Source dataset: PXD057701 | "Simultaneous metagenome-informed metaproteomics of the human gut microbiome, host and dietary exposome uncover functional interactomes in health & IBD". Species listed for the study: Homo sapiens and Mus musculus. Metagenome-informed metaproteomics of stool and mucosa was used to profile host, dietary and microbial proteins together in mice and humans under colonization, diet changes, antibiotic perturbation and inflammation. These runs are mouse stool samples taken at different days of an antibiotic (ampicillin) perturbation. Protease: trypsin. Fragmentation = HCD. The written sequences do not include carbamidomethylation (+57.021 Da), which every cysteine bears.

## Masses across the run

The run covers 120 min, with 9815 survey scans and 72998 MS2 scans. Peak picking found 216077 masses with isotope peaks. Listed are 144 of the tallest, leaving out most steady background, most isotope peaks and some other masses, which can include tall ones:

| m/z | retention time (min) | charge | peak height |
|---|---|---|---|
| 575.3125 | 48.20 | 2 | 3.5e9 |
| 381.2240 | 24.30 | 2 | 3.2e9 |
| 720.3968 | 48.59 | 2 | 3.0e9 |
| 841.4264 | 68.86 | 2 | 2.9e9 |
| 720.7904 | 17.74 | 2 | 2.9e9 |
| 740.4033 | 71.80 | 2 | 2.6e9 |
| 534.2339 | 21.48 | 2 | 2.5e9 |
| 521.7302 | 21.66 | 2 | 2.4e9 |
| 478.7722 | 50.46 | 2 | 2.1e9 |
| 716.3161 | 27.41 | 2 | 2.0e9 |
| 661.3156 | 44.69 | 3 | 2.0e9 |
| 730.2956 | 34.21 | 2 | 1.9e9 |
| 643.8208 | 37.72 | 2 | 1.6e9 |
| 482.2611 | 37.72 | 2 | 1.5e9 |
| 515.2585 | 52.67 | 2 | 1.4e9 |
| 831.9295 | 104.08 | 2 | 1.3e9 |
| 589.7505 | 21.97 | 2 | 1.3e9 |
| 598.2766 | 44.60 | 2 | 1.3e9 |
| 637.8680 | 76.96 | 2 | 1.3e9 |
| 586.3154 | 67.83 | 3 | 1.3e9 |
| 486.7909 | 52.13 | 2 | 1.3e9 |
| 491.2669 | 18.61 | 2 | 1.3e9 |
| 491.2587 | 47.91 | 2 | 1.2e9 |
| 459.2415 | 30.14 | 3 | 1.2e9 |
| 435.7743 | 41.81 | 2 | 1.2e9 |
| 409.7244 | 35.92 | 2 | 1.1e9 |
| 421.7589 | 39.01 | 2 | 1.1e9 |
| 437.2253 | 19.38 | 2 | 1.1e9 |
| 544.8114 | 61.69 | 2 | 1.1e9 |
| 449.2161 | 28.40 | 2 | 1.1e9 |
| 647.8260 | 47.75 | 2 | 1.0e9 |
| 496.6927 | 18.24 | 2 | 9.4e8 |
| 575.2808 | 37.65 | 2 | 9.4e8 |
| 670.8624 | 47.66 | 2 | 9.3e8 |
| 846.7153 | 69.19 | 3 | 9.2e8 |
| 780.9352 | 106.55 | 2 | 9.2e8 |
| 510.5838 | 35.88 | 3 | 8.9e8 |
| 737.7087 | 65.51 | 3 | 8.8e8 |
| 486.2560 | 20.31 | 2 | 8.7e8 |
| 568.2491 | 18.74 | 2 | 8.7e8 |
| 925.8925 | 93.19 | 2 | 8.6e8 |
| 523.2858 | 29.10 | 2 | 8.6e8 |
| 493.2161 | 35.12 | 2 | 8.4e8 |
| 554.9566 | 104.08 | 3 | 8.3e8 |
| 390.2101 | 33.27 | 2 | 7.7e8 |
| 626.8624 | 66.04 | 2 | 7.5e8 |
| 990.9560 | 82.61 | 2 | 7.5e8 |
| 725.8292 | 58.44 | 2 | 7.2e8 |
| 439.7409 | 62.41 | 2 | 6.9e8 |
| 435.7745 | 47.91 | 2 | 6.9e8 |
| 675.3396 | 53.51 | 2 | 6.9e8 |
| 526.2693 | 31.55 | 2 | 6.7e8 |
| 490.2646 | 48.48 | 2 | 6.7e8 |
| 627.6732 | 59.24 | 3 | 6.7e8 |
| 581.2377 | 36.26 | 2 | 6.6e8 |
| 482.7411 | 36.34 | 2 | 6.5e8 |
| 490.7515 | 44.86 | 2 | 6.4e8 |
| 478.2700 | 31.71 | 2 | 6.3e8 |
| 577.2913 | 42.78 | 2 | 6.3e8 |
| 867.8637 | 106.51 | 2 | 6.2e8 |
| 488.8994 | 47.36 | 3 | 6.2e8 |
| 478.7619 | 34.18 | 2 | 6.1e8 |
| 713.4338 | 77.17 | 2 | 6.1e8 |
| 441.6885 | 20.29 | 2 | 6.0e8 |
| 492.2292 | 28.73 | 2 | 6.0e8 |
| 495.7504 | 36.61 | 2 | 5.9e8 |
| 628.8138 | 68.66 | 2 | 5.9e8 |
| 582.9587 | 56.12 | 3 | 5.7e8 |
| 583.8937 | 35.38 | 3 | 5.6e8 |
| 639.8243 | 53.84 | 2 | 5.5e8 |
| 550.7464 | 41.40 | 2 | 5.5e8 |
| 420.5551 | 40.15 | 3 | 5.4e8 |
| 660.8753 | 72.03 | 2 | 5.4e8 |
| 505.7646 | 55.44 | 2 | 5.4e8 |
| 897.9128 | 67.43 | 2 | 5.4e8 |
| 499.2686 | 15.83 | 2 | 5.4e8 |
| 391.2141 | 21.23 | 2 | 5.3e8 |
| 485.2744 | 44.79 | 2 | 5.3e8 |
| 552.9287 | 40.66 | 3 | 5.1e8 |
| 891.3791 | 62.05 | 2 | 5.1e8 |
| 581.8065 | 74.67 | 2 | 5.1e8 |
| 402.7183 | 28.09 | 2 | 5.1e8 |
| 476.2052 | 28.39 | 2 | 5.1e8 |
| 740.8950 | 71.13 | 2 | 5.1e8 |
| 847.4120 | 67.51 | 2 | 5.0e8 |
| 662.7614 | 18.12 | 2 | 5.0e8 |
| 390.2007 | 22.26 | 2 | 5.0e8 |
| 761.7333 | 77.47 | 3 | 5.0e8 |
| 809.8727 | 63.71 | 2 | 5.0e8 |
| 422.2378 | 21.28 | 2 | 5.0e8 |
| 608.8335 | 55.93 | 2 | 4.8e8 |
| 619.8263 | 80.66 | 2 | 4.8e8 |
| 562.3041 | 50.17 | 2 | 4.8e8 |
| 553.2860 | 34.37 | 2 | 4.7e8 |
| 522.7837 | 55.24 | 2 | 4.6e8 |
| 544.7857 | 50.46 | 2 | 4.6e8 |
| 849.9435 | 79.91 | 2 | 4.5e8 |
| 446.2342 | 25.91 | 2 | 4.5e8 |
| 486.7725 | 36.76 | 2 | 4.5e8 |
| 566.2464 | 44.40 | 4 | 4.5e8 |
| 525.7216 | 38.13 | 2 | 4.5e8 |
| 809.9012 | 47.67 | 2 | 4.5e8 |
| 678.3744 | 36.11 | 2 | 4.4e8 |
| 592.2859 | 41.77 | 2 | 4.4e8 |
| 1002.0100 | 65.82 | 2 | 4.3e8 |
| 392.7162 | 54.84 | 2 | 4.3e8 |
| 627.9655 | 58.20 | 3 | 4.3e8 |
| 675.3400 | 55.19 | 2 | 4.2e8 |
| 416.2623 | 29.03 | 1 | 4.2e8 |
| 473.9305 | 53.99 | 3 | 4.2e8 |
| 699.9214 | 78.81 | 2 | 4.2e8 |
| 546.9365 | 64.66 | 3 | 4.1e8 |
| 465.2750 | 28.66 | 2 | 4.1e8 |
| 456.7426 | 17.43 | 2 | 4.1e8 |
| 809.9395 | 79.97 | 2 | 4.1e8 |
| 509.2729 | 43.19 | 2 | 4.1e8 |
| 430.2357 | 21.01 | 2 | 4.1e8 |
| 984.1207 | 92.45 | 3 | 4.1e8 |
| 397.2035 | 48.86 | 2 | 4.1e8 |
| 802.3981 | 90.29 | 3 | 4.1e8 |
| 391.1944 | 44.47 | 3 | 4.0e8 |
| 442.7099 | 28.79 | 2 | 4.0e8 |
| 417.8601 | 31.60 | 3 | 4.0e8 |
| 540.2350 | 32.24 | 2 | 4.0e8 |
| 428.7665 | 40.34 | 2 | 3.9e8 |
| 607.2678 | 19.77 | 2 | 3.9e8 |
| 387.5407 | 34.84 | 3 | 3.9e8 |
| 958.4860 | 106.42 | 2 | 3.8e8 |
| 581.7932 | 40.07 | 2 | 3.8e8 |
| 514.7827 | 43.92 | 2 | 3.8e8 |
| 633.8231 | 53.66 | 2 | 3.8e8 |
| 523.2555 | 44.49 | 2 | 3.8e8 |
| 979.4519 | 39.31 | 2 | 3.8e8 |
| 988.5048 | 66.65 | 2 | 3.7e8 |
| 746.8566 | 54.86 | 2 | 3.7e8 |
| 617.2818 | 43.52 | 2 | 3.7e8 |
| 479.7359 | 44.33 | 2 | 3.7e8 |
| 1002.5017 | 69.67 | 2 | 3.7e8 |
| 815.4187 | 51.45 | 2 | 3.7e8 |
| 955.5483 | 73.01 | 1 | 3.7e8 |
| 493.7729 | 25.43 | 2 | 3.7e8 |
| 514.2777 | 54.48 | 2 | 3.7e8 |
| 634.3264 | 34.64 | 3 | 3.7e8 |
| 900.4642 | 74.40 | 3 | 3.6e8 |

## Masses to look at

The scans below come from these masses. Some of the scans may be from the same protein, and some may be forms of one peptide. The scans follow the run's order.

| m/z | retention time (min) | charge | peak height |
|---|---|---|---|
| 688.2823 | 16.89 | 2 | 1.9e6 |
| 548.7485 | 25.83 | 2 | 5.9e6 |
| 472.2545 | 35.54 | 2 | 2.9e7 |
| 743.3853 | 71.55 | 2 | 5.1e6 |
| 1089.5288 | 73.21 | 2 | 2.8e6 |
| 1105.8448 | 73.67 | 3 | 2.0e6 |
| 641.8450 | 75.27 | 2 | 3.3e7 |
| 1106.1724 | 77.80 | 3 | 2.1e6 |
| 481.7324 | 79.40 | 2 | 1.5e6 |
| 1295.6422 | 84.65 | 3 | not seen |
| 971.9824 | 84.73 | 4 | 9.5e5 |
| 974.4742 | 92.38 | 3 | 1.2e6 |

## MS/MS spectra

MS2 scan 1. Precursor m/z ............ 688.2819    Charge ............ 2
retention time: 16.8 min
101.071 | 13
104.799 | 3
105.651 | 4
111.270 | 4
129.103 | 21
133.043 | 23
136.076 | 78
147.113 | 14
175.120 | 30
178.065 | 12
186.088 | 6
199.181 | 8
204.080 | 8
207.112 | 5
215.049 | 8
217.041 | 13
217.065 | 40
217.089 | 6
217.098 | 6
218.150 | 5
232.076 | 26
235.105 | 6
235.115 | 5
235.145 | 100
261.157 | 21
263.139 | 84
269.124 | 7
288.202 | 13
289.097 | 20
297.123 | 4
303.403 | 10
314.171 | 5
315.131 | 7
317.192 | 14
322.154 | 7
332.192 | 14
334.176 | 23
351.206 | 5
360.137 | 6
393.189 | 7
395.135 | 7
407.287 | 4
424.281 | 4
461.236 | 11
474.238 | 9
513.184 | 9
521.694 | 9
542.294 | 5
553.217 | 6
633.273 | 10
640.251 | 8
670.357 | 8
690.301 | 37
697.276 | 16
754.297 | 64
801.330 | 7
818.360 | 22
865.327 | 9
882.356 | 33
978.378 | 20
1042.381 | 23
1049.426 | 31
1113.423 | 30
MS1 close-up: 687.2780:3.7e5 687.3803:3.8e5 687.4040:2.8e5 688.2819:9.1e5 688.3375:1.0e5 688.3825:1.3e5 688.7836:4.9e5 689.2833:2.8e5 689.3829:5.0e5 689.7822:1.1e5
Fragment matches:
101.071 imm(Q)
133.043 imm(C(cam))
136.076 imm(Y)
175.120 y1
186.088 internal-QG
204.080 internal-AC-CO
207.112 internal-YA-CO
232.076 internal-AC
235.105 internal-YA
235.145 a2
263.139 b2
289.097 internal-CQ
322.154 y2
334.176 b3
393.189 y3
395.135 internal-YAC
513.184 y9-NH3++
521.694 y9++
553.217 y4
633.273 y6-CH4SO
640.251 y5
690.301 y7-CH4SO
697.276 y6
754.297 y7
818.360 y8-CH4SO
865.327 y8-NH3
882.356 y8
1042.381 y9
1049.426 y10-CH4SO
1113.423 y10
Proposed peptide: VYACQGGSCAM[Oxidation]R - 99%
From: Calcium-activated chloride channel regulator 4A (Clca4a, Q6Q473, Mus musculus)

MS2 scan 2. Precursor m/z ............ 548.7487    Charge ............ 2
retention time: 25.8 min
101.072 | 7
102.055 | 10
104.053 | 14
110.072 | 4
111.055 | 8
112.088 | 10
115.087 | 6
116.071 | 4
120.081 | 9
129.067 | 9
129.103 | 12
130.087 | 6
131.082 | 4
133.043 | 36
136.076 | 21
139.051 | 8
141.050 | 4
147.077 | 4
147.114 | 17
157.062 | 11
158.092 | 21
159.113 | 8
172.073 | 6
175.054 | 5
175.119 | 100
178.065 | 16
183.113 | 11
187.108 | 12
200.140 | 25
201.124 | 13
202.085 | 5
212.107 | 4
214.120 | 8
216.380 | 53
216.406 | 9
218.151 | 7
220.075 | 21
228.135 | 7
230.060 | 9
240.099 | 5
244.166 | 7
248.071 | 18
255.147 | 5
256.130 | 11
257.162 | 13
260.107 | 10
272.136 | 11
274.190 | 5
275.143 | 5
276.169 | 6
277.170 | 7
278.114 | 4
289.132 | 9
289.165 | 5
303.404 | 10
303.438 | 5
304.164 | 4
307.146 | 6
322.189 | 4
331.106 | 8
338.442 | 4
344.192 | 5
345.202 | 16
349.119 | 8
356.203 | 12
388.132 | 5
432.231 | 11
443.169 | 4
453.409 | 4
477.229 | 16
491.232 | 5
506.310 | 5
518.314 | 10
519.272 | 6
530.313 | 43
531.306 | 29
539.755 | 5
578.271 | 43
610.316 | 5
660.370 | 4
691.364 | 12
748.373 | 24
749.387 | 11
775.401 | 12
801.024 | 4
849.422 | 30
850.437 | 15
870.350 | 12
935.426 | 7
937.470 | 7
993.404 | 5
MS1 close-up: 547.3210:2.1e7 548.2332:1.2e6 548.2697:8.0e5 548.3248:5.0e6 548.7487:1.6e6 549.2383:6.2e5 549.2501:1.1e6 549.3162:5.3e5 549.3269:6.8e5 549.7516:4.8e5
Fragment matches:
104.053 imm(M)
112.088 imm(R-NH3)
133.043 a1
158.092 y1-NH3
175.119 y1
220.075 a2
230.060 b2-H2O
248.071 b2
272.136 y2-NH3
289.165 y2
331.106 b3-H2O
349.119 b3
388.132 b4-H2O
477.229 y4
578.271 y5
691.364 y6
748.373 y7
849.422 y8
Proposed peptide: CSTGITGMNR - 99%
From: a variant or close relative of Calcium-activated chloride channel regulator 4A (Clca4a, Q6Q473, Mus musculus)

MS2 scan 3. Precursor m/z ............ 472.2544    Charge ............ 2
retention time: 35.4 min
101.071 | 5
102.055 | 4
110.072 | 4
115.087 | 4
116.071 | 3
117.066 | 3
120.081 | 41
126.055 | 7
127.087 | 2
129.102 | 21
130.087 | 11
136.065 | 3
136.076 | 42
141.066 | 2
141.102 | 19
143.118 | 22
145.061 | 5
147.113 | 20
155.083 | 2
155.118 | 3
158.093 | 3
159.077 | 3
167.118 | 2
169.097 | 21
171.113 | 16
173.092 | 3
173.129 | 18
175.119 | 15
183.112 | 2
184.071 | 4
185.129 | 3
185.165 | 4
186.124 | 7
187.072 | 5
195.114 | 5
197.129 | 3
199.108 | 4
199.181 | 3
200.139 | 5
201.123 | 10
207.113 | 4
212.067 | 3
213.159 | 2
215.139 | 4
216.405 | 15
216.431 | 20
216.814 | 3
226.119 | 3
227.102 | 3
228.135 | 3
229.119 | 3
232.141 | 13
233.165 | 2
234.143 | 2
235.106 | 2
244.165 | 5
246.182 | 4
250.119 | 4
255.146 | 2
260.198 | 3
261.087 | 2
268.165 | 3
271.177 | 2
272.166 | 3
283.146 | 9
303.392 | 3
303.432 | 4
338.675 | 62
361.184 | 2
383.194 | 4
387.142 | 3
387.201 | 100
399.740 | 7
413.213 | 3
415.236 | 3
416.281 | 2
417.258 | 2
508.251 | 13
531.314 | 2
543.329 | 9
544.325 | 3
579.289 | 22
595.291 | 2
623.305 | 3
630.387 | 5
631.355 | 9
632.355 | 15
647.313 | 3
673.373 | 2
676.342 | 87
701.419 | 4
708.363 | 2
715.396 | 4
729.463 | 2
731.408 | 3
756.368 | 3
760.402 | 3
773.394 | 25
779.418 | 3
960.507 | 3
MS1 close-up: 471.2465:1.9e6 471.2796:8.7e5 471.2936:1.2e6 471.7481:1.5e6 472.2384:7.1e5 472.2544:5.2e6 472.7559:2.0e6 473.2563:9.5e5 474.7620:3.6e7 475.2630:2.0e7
Fragment matches:
102.055 imm(E)
120.081 imm(F)
141.102 internal-AP-CO
143.118 a2
158.093 y1-NH3
159.077 internal-EG-CO
167.118 internal-PP-CO
169.097 internal-AP
171.113 b2
175.119 y1
187.072 internal-EG
195.114 internal-PP
232.141 y2
268.165 b3
338.675 y6++
361.184 y3
387.201 y7++
508.251 y4
579.289 y5
676.342 y6
756.368 y7-NH3
773.394 y7
Proposed peptide: VAPPAFEGR - 99%
From: a variant or close relative of Calcium-activated chloride channel regulator 4A (Clca4a, Q6Q473, Mus musculus)

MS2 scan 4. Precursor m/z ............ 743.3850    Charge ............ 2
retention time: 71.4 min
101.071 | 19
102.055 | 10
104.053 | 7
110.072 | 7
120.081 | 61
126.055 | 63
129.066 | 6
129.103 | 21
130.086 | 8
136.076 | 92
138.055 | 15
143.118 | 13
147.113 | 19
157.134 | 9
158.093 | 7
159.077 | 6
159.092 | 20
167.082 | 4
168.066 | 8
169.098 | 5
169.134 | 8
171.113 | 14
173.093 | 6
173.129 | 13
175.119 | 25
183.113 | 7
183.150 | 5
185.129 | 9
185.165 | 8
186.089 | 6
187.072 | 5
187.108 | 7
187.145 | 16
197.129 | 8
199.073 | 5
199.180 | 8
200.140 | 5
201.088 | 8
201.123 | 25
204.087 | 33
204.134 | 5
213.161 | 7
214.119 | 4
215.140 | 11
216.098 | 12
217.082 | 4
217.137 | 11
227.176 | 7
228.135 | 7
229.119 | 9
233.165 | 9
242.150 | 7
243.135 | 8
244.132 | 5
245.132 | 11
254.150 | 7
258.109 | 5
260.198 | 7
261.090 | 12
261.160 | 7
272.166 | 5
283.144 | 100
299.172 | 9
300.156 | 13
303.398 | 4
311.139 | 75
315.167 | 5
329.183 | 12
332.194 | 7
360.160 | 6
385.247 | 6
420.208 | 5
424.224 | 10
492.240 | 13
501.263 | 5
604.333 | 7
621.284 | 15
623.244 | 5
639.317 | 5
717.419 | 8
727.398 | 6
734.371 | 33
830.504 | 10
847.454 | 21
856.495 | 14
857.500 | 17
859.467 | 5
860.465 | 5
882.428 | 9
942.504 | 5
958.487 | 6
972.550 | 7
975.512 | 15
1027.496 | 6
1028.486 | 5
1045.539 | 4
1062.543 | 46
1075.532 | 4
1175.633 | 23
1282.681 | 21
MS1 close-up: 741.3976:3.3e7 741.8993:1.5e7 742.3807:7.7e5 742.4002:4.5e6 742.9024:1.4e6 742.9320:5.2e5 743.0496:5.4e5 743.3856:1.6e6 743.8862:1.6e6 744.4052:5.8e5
Fragment matches:
101.071 imm(Q)
102.055 imm(E)
120.081 imm(F)
136.076 imm(Y)
158.093 y1-NH3
173.129 internal-LS-CO
175.119 y1
183.113 internal-LS-H2O
199.180 internal-II-CO
201.123 internal-LS
215.140 internal-IE-CO
216.098 internal-SQ
227.176 internal-II
233.165 internal-FL-CO
242.150 internal-QI
243.135 internal-IE
261.160 internal-FL
283.144 a2
311.139 b2
329.183 internal-LSQ
424.224 b3
492.240 y2
621.284 y3
639.317 b5
734.371 y4
847.454 y5
958.487 y6-NH3
975.512 y6
1062.543 y7
1175.633 y8
Proposed peptide: YFLSQIIEN[HexNAc]R - 90%
From: Calcium-activated chloride channel regulator 4A (Clca4a, Q6Q473, Mus musculus)

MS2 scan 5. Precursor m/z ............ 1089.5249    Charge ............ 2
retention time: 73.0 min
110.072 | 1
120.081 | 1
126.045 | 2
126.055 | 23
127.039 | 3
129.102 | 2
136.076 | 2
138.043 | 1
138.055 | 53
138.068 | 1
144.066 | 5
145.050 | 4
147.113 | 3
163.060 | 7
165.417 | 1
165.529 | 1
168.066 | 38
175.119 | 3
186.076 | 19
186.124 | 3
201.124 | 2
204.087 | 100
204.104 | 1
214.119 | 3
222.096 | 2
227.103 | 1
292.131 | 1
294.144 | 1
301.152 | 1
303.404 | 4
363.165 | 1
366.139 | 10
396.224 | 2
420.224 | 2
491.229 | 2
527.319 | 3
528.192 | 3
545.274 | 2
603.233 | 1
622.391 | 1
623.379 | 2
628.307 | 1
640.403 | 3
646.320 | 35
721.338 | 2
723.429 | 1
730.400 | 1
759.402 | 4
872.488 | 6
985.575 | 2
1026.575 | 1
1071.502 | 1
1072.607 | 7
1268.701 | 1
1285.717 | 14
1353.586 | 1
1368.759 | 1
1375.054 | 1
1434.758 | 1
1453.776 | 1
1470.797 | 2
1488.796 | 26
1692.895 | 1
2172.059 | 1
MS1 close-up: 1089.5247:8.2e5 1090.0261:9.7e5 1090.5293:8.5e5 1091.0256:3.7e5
Fragment matches:
129.102 y1-H2O
138.055 ox HexNAc fragment
144.066 ox HexNAc fragment
147.113 y1
168.066 ox HexNAc-2H2O
186.076 ox HexNAc-H2O
186.124 a2
201.124 internal-SI
204.087 ox HexNAc
214.119 b2
227.103 internal-PE
301.152 b3
366.139 ox HexHexNAc
396.224 b4-H2O
420.224 y3
527.319 b5
528.192 ox Hex2HexNAc
622.391 b6-H2O
623.379 b6-NH3
628.307 y5-H2O
640.403 b6
646.320 y5
759.402 y6
872.488 y7
985.575 y8
1072.607 y9
1285.717 Y0
1488.796 Y1
Proposed peptide: N[Glycan:HexNAc2Hex3]VSILIPESWK - 90%
From: Calcium-activated chloride channel regulator 4A (Clca4a, Q6Q473, Mus musculus)

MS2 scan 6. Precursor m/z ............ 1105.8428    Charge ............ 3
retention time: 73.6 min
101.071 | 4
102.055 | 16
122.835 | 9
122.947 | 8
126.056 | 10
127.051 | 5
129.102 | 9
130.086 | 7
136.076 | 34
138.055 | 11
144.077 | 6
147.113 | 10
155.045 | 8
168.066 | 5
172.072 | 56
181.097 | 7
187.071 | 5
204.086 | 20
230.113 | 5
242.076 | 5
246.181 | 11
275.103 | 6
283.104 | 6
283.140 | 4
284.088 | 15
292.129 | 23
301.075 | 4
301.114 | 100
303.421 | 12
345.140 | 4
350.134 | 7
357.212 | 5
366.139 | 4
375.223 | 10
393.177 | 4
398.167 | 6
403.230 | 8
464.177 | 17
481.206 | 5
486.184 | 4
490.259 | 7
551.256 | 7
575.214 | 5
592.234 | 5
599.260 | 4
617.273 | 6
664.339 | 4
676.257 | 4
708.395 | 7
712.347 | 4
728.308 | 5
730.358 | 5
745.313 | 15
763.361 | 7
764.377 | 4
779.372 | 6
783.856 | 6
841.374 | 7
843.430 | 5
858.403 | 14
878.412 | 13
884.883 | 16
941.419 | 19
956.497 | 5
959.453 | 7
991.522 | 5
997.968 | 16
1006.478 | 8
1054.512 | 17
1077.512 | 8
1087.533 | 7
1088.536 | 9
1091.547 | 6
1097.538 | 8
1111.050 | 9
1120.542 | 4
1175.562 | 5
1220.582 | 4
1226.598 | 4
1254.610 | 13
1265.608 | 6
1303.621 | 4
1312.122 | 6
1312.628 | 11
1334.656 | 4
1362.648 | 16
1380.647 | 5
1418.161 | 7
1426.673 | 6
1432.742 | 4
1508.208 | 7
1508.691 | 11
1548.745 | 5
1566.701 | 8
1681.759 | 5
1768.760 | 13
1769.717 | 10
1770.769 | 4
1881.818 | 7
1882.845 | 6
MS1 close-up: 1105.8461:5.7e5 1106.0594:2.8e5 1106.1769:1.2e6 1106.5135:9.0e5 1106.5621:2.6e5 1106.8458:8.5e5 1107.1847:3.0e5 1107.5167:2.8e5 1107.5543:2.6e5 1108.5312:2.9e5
Fragment matches:
101.071 imm(Q)
102.055 imm(E)
129.102 y1-H2O
130.086 y1-NH3
136.076 imm(Y)
144.077 a2
147.113 y1
155.045 b2-NH3
172.072 b2
187.071 internal-GE
230.113 internal-QT
246.181 y2
283.104 b3-H2O
284.088 b3-NH3
292.129 internal-YQ
301.114 b3
345.140 internal-QTD
350.134 internal-GEY
357.212 y3-H2O
375.223 y3
393.177 internal-YQT
464.177 b4
490.259 y4
575.214 b5-NH3
592.234 b5
676.257 b6-NH3
763.361 y6
783.856 y14++
841.374 y15++
884.883 y16++
941.419 y17++
997.968 y18++
1006.478 y8
1054.512 y19++
1077.512 y9
1111.050 y20++
1175.562 y21++
1254.610 y23++
1265.608 y11
1303.621 y24-NH3++
1312.122 y24++
1312.628 y24++ 13C
1362.648 y25++
1380.647 y12
1418.161 y26-NH3++
1426.673 y26++
1508.208 y27++
1566.701 y14
1768.760 y16
1881.818 y17
Proposed peptide: NGEYQTDGTEILLLSDGEDSTAKDCIDEVK - 99%
From: Calcium-activated chloride channel regulator 4A (Clca4a, Q6Q473, Mus musculus)

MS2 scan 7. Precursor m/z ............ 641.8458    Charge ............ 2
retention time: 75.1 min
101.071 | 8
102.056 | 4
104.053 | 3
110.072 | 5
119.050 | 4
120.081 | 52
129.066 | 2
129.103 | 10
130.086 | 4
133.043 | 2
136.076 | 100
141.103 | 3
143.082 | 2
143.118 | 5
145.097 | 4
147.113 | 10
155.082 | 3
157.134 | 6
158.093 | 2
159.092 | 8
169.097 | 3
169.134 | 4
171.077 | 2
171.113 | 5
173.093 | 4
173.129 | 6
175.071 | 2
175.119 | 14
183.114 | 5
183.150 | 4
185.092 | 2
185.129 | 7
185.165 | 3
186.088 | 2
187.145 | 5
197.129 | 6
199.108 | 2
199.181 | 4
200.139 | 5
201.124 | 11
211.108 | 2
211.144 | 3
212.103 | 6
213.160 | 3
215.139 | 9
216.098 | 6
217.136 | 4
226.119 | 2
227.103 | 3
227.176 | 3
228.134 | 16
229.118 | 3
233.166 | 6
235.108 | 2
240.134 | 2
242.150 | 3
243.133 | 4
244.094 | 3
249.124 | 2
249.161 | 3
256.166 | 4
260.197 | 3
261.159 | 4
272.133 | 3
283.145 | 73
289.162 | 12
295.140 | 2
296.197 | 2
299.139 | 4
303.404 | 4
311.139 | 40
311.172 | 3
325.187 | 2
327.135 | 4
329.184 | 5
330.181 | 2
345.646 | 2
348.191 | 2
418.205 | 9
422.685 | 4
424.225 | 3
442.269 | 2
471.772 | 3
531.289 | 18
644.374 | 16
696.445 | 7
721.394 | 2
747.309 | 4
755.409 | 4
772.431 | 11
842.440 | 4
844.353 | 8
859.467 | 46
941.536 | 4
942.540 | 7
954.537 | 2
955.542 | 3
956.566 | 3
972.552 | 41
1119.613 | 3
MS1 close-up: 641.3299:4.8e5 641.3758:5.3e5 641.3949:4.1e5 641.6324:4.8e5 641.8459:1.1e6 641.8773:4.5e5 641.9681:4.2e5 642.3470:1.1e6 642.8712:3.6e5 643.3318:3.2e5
Compared with scan 4, the neutral mass is about 203.08 Da lighter. Recurring here: that scan's b2, b3 and y1. Shifted by that mass: that scan's y2 to 289.162, y3 to 418.205, y4 to 531.289, y5 to 644.374, y6 to 772.431.
Fragment matches:
101.071 imm(Q)
102.056 imm(E)
120.081 imm(F)
136.076 imm(Y)
158.093 y1-NH3
173.129 internal-LS-CO
175.119 y1
183.114 internal-LS-H2O
199.181 internal-II-CO
201.124 internal-LS
215.139 internal-IE-CO
216.098 internal-SQ
227.176 internal-II
233.166 internal-FL-CO
242.150 internal-QI
243.133 internal-IE
244.094 internal-EN
261.159 internal-FL
272.133 y2-NH3
283.145 a2
289.162 y2
311.139 b2
311.172 internal-LSQ-H2O
329.184 internal-LSQ
330.181 internal-FLS-H2O
348.191 internal-FLS
418.205 y3
424.225 b3
442.269 internal-LSQI
531.289 y4
644.374 y5
755.409 y6-NH3
772.431 y6
842.440 y7-NH3
859.467 y7
954.537 y8-H2O
972.552 y8
1119.613 y9
Proposed peptide: YFLSQIIENR - 99%
From: Calcium-activated chloride channel regulator 4A (Clca4a, Q6Q473, Mus musculus)

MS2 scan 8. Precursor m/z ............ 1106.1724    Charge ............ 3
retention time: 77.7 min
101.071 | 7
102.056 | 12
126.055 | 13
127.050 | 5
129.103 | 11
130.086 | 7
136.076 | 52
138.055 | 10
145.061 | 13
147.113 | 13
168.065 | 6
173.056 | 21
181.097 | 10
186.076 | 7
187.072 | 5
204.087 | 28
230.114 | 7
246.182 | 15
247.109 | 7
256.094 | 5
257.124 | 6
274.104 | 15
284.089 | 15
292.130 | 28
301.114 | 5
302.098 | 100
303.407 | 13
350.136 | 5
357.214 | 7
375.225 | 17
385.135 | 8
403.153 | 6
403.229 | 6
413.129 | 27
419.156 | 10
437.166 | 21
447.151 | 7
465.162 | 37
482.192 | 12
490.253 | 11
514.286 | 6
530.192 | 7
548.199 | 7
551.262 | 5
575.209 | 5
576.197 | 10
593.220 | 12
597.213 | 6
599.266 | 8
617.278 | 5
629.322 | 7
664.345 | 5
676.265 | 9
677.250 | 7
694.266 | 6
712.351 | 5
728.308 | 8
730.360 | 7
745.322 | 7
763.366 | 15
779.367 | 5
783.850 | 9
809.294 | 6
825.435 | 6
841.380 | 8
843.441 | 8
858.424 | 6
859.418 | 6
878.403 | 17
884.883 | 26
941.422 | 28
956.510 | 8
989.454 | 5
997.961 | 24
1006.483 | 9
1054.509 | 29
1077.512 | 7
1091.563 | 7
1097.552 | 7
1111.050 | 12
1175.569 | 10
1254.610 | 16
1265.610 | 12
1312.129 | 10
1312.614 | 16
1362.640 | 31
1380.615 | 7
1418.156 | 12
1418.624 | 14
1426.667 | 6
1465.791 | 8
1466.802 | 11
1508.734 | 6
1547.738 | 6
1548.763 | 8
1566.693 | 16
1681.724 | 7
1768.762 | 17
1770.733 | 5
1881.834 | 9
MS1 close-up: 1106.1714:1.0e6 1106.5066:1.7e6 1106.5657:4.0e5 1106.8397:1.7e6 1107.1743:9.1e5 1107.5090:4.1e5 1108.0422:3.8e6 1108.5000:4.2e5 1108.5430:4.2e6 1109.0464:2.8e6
Compared with scan 6, this peptide measures about 0.99 Da heavier. The peaks in common include scan 6's y18++, y19++, y20++, y21++, y23++, y24++, y25++ and y26++. Moved by the same mass: scan 6's b2 to 173.056, b3 to 302.098, b4 to 465.162, b5 to 593.220.
Fragment matches:
101.071 imm(Q)
102.056 imm(E)
129.103 y1-H2O
130.086 y1-NH3
136.076 imm(Y)
145.061 a2
147.113 y1
173.056 b2
187.072 internal-GE
230.114 internal-QT
246.182 y2
274.104 a3
284.089 b3-H2O
292.130 internal-YQ
302.098 b3
350.136 internal-GEY
357.214 y3-H2O
375.225 y3
437.166 a4
447.151 b4-H2O
465.162 b4
490.253 y4
575.209 b5-H2O
576.197 b5-NH3
593.220 b5
676.265 b6-H2O
677.250 b6-NH3
694.266 b6
763.366 y6
783.850 y14++
809.294 b7
878.403 y7
884.883 y16++
941.422 y17++
989.454 y8-NH3
997.961 y18++
1006.483 y8
1054.509 y19++
1077.512 y9
1111.050 y20++
1175.569 y21++
1254.610 y23++
1265.610 y11
1312.129 y24++
1362.640 y25++
1380.615 y12
1418.156 y26-NH3++
1418.624 b13-NH3
1426.667 y26++
1548.763 b14
1566.693 y14
1681.724 y15
1768.762 y16
1881.834 y17
Proposed peptide: N[Deamidated]GEYQTDGTEILLLSDGEDSTAKDCIDEVK - 98%
From: Calcium-activated chloride channel regulator 4A (Clca4a, Q6Q473, Mus musculus)

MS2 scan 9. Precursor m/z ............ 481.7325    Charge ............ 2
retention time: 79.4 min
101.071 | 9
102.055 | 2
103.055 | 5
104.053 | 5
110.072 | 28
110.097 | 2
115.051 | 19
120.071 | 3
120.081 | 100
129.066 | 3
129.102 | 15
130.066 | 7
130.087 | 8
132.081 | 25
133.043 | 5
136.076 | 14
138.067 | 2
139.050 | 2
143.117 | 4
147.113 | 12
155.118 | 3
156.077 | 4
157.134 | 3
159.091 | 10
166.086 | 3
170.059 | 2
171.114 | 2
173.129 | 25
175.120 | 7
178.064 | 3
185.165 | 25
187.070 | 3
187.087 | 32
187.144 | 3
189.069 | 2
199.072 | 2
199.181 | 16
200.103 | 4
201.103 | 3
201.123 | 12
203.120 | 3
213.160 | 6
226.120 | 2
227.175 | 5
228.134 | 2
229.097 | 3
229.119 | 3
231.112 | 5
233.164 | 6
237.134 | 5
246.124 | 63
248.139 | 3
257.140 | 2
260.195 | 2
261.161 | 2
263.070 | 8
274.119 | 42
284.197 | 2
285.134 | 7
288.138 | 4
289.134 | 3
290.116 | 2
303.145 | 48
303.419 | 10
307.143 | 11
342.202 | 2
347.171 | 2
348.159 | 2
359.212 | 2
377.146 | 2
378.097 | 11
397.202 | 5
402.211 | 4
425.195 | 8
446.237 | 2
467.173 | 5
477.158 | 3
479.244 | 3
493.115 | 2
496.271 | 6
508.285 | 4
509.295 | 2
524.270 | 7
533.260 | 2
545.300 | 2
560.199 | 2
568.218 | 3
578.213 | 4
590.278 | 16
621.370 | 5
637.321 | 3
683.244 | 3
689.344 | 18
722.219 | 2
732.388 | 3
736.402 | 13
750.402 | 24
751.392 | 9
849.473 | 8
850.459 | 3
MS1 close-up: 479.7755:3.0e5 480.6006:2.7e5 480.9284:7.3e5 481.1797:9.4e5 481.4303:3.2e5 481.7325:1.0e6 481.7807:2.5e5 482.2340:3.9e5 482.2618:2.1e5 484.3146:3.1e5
Fragment matches:
104.053 imm(M)
110.072 imm(H)
120.081 imm(F)
159.091 imm(W)
166.086 y1
246.124 a2
274.119 b2
285.134 y2-H2O
288.138 internal-VGM
303.145 y2
402.211 y3
425.195 internal-GMVH
533.260 y4
590.278 y5
689.344 y6
Proposed peptide: SWVGMVHF - 99%
From: Calcium-activated chloride channel regulator 4A (Clca4a, Q6Q473, Mus musculus) (or a close relative)

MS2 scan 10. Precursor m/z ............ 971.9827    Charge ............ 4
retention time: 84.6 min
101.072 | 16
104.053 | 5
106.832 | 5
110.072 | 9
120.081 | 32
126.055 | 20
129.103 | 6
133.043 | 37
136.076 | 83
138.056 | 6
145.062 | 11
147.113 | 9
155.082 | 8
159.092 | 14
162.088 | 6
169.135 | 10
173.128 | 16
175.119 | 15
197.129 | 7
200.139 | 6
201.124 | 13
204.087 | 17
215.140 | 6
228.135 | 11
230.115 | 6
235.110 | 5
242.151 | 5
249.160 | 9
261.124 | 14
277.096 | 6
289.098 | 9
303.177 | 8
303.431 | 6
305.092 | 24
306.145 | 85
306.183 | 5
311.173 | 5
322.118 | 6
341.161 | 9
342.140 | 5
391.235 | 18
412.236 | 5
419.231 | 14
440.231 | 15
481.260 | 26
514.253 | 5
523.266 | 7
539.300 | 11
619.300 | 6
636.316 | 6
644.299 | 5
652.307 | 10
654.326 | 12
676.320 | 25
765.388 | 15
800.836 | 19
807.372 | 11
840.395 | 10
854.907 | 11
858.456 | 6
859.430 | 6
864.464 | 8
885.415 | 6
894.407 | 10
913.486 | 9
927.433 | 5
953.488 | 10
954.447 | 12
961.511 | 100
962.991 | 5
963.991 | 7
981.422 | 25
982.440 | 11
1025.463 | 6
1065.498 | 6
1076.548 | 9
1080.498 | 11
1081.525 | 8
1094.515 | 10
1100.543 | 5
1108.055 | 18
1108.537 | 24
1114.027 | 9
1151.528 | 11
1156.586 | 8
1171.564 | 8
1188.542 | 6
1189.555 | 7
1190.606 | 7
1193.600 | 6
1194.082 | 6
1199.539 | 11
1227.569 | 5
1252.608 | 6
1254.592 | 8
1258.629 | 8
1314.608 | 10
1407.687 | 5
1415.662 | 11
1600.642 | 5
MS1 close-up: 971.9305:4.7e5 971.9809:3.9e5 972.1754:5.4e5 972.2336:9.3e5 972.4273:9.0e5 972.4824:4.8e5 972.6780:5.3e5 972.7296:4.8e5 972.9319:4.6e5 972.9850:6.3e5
Fragment matches:
101.072 imm(Q)
104.053 imm(M)
120.081 imm(F)
136.076 imm(Y)
159.092 imm(W)
175.119 y1
306.145 b3
341.161 internal-PGW
391.235 a4
419.231 b4
440.231 internal-PGWV
481.260 y8++
523.266 y4
539.300 internal-PGWVV
652.307 y5
654.326 internal-PGWVVD
765.388 y6
858.456 b8
864.464 y7
961.511 y8
1108.055 y19++
1190.606 y10
1258.629 b12
Proposed peptide: AAYIPGWVVDGEIQGNPPRPEM[Oxidation]TEATQPVLENFSR - 90%
From: a variant or close relative of Calcium-activated chloride channel regulator 4A (Clca4a, Q6Q473, Mus musculus)

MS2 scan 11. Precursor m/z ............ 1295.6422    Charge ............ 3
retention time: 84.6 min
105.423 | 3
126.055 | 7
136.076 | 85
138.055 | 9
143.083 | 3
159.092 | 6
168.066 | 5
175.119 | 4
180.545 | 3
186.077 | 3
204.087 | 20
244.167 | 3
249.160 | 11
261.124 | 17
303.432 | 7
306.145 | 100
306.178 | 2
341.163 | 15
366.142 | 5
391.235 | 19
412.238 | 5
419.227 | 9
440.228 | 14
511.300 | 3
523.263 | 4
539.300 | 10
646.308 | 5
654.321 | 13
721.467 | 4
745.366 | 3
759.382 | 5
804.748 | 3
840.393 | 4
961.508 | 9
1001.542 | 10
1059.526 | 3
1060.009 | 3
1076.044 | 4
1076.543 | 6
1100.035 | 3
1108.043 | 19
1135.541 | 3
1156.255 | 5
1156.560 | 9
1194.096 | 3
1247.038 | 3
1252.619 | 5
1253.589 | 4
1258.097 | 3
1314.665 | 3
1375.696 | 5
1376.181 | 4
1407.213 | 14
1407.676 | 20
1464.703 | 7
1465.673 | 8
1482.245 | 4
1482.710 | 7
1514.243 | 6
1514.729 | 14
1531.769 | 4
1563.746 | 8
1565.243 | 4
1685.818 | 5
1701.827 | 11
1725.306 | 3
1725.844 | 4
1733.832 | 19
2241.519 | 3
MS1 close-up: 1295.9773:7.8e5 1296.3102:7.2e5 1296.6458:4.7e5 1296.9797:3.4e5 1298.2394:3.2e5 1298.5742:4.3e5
The same neutral mass as scan 10, at another charge and at about the same time. Recurring here: scan 10's b3, b4, y1, y4, y8 and y19++.
Fragment matches:
136.076 imm(Y)
143.083 b2
159.092 imm(W)
175.119 y1
306.145 b3
341.163 internal-PGW
391.235 a4
419.227 b4
440.228 internal-PGWV
523.263 y4
539.300 internal-PGWVV
654.321 internal-PGWVVD
759.382 b7
961.508 y8
1059.526 b20++
1076.044 y19-CH4SO++
1076.543 y19-CH4SO++ 13C
1108.043 y19++
1156.560 y20-NH3++
1464.703 y26++
1482.710 b14-NH3
1514.243 y27++
1531.769 y28-CH4SO++
1563.746 y28++
1725.306 y31-NH3++
1733.832 y31++
Proposed peptide: AAYIPGWVVDGEIQGNPPRPEM[Oxidation]TEATQPVLENFSR - 90%
From: a variant or close relative of Calcium-activated chloride channel regulator 4A (Clca4a, Q6Q473, Mus musculus)

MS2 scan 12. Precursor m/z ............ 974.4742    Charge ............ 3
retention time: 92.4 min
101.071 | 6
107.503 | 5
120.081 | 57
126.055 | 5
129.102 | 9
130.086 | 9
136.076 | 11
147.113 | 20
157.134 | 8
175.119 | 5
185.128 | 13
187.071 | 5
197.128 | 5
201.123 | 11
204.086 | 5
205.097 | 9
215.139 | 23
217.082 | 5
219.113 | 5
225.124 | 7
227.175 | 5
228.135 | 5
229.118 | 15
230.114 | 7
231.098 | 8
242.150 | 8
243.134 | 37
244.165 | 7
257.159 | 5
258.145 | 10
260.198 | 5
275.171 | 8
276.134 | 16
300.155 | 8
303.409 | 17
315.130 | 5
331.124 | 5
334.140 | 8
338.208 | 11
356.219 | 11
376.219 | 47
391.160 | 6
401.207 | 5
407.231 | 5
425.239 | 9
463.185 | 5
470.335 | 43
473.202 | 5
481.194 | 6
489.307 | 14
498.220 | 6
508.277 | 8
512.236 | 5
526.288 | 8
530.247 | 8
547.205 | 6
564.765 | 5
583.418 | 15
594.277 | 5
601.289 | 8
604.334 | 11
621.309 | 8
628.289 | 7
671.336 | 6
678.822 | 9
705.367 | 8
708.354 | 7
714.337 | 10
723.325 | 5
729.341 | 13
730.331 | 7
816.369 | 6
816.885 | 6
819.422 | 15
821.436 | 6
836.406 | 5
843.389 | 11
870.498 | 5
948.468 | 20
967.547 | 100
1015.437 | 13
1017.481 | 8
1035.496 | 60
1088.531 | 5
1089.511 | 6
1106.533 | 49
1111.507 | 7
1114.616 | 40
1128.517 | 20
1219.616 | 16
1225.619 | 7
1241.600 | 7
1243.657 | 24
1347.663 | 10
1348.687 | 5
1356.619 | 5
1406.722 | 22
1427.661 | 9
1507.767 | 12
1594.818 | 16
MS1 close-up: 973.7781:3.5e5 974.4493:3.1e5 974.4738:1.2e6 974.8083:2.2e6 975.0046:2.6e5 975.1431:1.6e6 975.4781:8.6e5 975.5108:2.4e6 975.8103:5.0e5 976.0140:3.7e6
Fragment matches:
101.071 imm(Q)
120.081 imm(F)
129.102 y1-H2O
130.086 y1-NH3
147.113 y1
157.134 a2
185.128 b2
187.071 internal-DA
197.128 internal-IT-H2O
201.123 internal-ID-CO
205.097 internal-FG
215.139 internal-IT
217.082 internal-TD
219.113 internal-AF
227.175 internal-LI
229.118 internal-ID
230.114 internal-TQ
242.150 internal-GAL
257.159 y2-H2O
258.145 y2-NH3
275.171 y2
276.134 internal-AFG
300.155 internal-IDA
331.124 internal-SEN
334.140 internal-DAF
376.219 y3
391.160 internal-DAFG
401.207 b4
489.307 y4
512.236 b5-H2O
530.247 b5
601.289 b6
604.334 y5
705.367 y6
729.341 b7
819.422 y7
843.389 b8
948.468 y8
1015.437 b10
1017.481 y9-H2O
1035.496 y9
1088.531 y10-H2O
1089.511 y10-NH3
1106.533 y10
1111.507 b11-NH3
1128.517 b11
1219.616 y11
1241.600 b12
1347.663 y13
1356.619 b13
1427.661 b14
Proposed peptide: LATDEAQNN[Deamidated]GLIDAFGALASENTDITQK - 95%
From: a variant or close relative of Calcium-activated chloride channel regulator 4A (Clca4a, Q6Q473, Mus musculus)

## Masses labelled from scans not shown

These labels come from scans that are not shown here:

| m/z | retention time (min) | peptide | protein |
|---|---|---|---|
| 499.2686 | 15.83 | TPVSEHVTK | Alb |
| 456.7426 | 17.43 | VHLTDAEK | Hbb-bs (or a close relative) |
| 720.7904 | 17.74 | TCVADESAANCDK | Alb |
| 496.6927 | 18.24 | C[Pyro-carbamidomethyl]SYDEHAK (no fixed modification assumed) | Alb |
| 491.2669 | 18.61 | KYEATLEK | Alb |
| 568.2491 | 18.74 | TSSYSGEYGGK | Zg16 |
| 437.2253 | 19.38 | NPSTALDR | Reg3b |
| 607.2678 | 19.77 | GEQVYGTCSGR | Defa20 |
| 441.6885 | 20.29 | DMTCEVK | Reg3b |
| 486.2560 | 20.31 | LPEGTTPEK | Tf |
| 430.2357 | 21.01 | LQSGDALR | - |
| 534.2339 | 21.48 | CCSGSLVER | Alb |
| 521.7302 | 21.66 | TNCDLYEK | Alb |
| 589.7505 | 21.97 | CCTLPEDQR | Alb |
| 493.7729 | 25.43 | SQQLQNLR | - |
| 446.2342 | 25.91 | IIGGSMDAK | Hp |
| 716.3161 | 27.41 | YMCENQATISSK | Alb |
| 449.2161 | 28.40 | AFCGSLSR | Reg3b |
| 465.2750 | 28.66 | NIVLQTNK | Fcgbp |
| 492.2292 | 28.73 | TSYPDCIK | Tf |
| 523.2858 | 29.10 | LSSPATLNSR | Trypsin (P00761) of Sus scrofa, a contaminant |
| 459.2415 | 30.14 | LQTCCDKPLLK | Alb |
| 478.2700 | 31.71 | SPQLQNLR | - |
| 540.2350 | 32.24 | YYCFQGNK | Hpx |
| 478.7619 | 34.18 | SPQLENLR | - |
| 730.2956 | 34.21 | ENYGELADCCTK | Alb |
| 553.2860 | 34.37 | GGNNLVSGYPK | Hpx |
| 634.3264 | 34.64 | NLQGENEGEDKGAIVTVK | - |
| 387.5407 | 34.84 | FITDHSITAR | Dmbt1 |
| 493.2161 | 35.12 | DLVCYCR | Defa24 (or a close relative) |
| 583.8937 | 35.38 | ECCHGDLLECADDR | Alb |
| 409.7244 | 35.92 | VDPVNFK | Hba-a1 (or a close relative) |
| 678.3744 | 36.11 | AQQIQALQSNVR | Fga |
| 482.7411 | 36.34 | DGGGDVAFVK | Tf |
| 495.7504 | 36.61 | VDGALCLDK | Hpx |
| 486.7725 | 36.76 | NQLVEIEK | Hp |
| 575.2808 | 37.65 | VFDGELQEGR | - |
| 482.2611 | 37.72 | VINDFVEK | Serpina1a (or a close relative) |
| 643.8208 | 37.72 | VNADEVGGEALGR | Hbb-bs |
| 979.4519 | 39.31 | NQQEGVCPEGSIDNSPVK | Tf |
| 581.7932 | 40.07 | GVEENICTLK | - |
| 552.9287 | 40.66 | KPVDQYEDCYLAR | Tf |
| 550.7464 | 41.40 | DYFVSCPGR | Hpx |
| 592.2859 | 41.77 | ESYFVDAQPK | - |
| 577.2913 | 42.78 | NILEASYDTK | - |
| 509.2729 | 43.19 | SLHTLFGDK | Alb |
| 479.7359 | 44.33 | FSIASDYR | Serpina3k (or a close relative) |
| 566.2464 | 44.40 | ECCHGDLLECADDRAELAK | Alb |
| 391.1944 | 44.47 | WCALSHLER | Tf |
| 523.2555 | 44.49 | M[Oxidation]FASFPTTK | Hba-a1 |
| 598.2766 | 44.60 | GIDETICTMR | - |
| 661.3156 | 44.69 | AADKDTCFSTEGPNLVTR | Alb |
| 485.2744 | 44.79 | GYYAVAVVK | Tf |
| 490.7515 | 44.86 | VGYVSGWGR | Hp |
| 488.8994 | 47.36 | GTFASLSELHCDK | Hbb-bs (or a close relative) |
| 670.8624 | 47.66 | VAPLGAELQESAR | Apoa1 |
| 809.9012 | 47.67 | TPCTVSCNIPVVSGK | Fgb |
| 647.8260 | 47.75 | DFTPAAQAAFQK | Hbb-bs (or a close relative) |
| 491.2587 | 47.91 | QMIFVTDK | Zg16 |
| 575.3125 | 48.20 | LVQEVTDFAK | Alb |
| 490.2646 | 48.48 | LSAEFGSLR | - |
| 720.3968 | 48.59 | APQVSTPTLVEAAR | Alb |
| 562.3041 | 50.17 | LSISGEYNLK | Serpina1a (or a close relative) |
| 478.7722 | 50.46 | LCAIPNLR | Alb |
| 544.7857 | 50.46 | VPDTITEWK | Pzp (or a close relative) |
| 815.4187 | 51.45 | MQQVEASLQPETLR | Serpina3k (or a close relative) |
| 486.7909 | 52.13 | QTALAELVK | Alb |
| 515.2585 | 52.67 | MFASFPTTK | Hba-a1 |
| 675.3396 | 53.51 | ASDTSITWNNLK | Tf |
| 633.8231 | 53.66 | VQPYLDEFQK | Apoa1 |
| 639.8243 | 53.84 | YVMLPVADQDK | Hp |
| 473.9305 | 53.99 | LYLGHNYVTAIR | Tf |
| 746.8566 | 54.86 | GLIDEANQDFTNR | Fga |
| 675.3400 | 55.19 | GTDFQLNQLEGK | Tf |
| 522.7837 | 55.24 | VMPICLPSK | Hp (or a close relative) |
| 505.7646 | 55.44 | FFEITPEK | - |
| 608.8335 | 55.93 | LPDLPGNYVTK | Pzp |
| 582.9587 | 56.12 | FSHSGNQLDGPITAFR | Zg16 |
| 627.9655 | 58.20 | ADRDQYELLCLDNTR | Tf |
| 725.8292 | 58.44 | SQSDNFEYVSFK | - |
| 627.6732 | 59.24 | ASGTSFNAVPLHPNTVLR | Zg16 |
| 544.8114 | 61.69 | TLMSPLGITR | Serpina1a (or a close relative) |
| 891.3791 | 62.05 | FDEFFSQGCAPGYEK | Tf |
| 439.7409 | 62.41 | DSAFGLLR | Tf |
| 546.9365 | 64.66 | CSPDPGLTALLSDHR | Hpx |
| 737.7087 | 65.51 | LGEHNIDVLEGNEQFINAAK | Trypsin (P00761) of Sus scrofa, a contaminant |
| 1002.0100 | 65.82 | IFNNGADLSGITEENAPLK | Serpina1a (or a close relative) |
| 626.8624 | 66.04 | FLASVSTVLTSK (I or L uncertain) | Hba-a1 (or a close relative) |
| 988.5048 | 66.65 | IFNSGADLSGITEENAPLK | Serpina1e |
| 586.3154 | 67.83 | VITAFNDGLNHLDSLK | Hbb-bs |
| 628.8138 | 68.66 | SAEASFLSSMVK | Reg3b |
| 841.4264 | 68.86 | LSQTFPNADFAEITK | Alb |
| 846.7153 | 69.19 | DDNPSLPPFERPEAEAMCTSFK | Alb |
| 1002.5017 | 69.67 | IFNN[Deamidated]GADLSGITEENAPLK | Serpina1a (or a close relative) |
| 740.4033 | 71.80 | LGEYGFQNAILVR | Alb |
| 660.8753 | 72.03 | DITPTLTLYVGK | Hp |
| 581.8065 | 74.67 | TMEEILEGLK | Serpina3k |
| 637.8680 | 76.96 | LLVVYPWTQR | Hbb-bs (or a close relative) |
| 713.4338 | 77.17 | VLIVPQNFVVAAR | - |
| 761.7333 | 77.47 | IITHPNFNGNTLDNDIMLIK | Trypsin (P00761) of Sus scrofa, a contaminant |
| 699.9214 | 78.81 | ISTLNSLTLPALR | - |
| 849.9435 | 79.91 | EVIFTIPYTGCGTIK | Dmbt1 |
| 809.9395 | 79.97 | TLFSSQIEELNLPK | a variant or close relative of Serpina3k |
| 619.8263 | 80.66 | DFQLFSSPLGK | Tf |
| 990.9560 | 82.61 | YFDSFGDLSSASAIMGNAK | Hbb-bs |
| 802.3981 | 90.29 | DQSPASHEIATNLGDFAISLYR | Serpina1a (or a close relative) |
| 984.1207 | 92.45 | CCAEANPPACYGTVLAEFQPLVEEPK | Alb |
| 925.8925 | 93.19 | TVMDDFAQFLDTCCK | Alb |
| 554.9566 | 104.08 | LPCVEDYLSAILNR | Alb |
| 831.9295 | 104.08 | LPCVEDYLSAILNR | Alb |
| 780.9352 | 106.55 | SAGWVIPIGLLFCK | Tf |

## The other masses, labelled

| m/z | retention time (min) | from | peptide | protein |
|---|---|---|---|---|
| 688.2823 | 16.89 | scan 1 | VYACQGGSCAM[Oxidation]R | Clca4a |
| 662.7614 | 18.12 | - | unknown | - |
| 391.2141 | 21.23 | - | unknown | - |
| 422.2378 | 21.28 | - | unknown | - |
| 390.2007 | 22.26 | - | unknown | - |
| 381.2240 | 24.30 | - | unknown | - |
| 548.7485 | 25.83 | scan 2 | CSTGITGMNR | a variant or close relative of Clca4a |
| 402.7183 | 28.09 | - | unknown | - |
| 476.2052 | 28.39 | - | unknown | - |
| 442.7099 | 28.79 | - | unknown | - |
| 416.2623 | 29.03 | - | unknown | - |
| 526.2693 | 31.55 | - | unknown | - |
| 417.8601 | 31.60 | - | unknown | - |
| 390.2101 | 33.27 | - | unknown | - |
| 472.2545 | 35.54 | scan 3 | VAPPAFEGR | a variant or close relative of Clca4a |
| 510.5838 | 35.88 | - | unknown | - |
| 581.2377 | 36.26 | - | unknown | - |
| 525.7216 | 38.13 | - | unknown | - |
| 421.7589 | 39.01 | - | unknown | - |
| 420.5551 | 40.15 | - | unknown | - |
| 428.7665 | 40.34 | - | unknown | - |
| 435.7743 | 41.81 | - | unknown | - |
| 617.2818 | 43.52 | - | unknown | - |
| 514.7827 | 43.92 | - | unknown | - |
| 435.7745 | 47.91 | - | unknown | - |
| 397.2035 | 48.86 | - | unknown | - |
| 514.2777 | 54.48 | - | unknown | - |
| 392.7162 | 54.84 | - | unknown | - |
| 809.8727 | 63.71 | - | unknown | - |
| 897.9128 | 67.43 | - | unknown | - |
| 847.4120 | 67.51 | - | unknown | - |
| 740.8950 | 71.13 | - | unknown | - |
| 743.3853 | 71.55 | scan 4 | YFLSQIIEN[HexNAc]R | Clca4a |
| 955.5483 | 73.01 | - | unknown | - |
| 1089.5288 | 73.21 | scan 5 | N[Glycan:HexNAc2Hex3]VSILIPESWK | Clca4a |
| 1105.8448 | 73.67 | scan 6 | NGEYQTDGTEILLLSDGEDSTAKDCIDEVK | Clca4a |
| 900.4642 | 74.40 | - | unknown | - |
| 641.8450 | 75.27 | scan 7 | YFLSQIIENR | Clca4a |
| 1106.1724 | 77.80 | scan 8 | N[Deamidated]GEYQTDGTEILLLSDGEDSTAKDCIDEVK | Clca4a |
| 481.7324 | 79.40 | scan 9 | SWVGMVHF | Clca4a (or a close relative) |
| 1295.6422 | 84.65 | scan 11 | AAYIPGWVVDGEIQGNPPRPEM[Oxidation]TEATQPVLENFSR | a variant or close relative of Clca4a |
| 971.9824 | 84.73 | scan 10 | AAYIPGWVVDGEIQGNPPRPEM[Oxidation]TEATQPVLENFSR | a variant or close relative of Clca4a |
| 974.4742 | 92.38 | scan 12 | LATDEAQNN[Deamidated]GLIDAFGALASENTDITQK | a variant or close relative of Clca4a |
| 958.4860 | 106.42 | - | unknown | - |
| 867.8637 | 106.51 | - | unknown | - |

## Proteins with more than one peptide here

- Scans 1, 2, 3, 4, 5, 6, 7, 8, 9, 10, 11 and 12: 9 peptides of Calcium-activated chloride channel regulator 4A (Clca4a, Q6Q473, Mus musculus) or of its close relatives.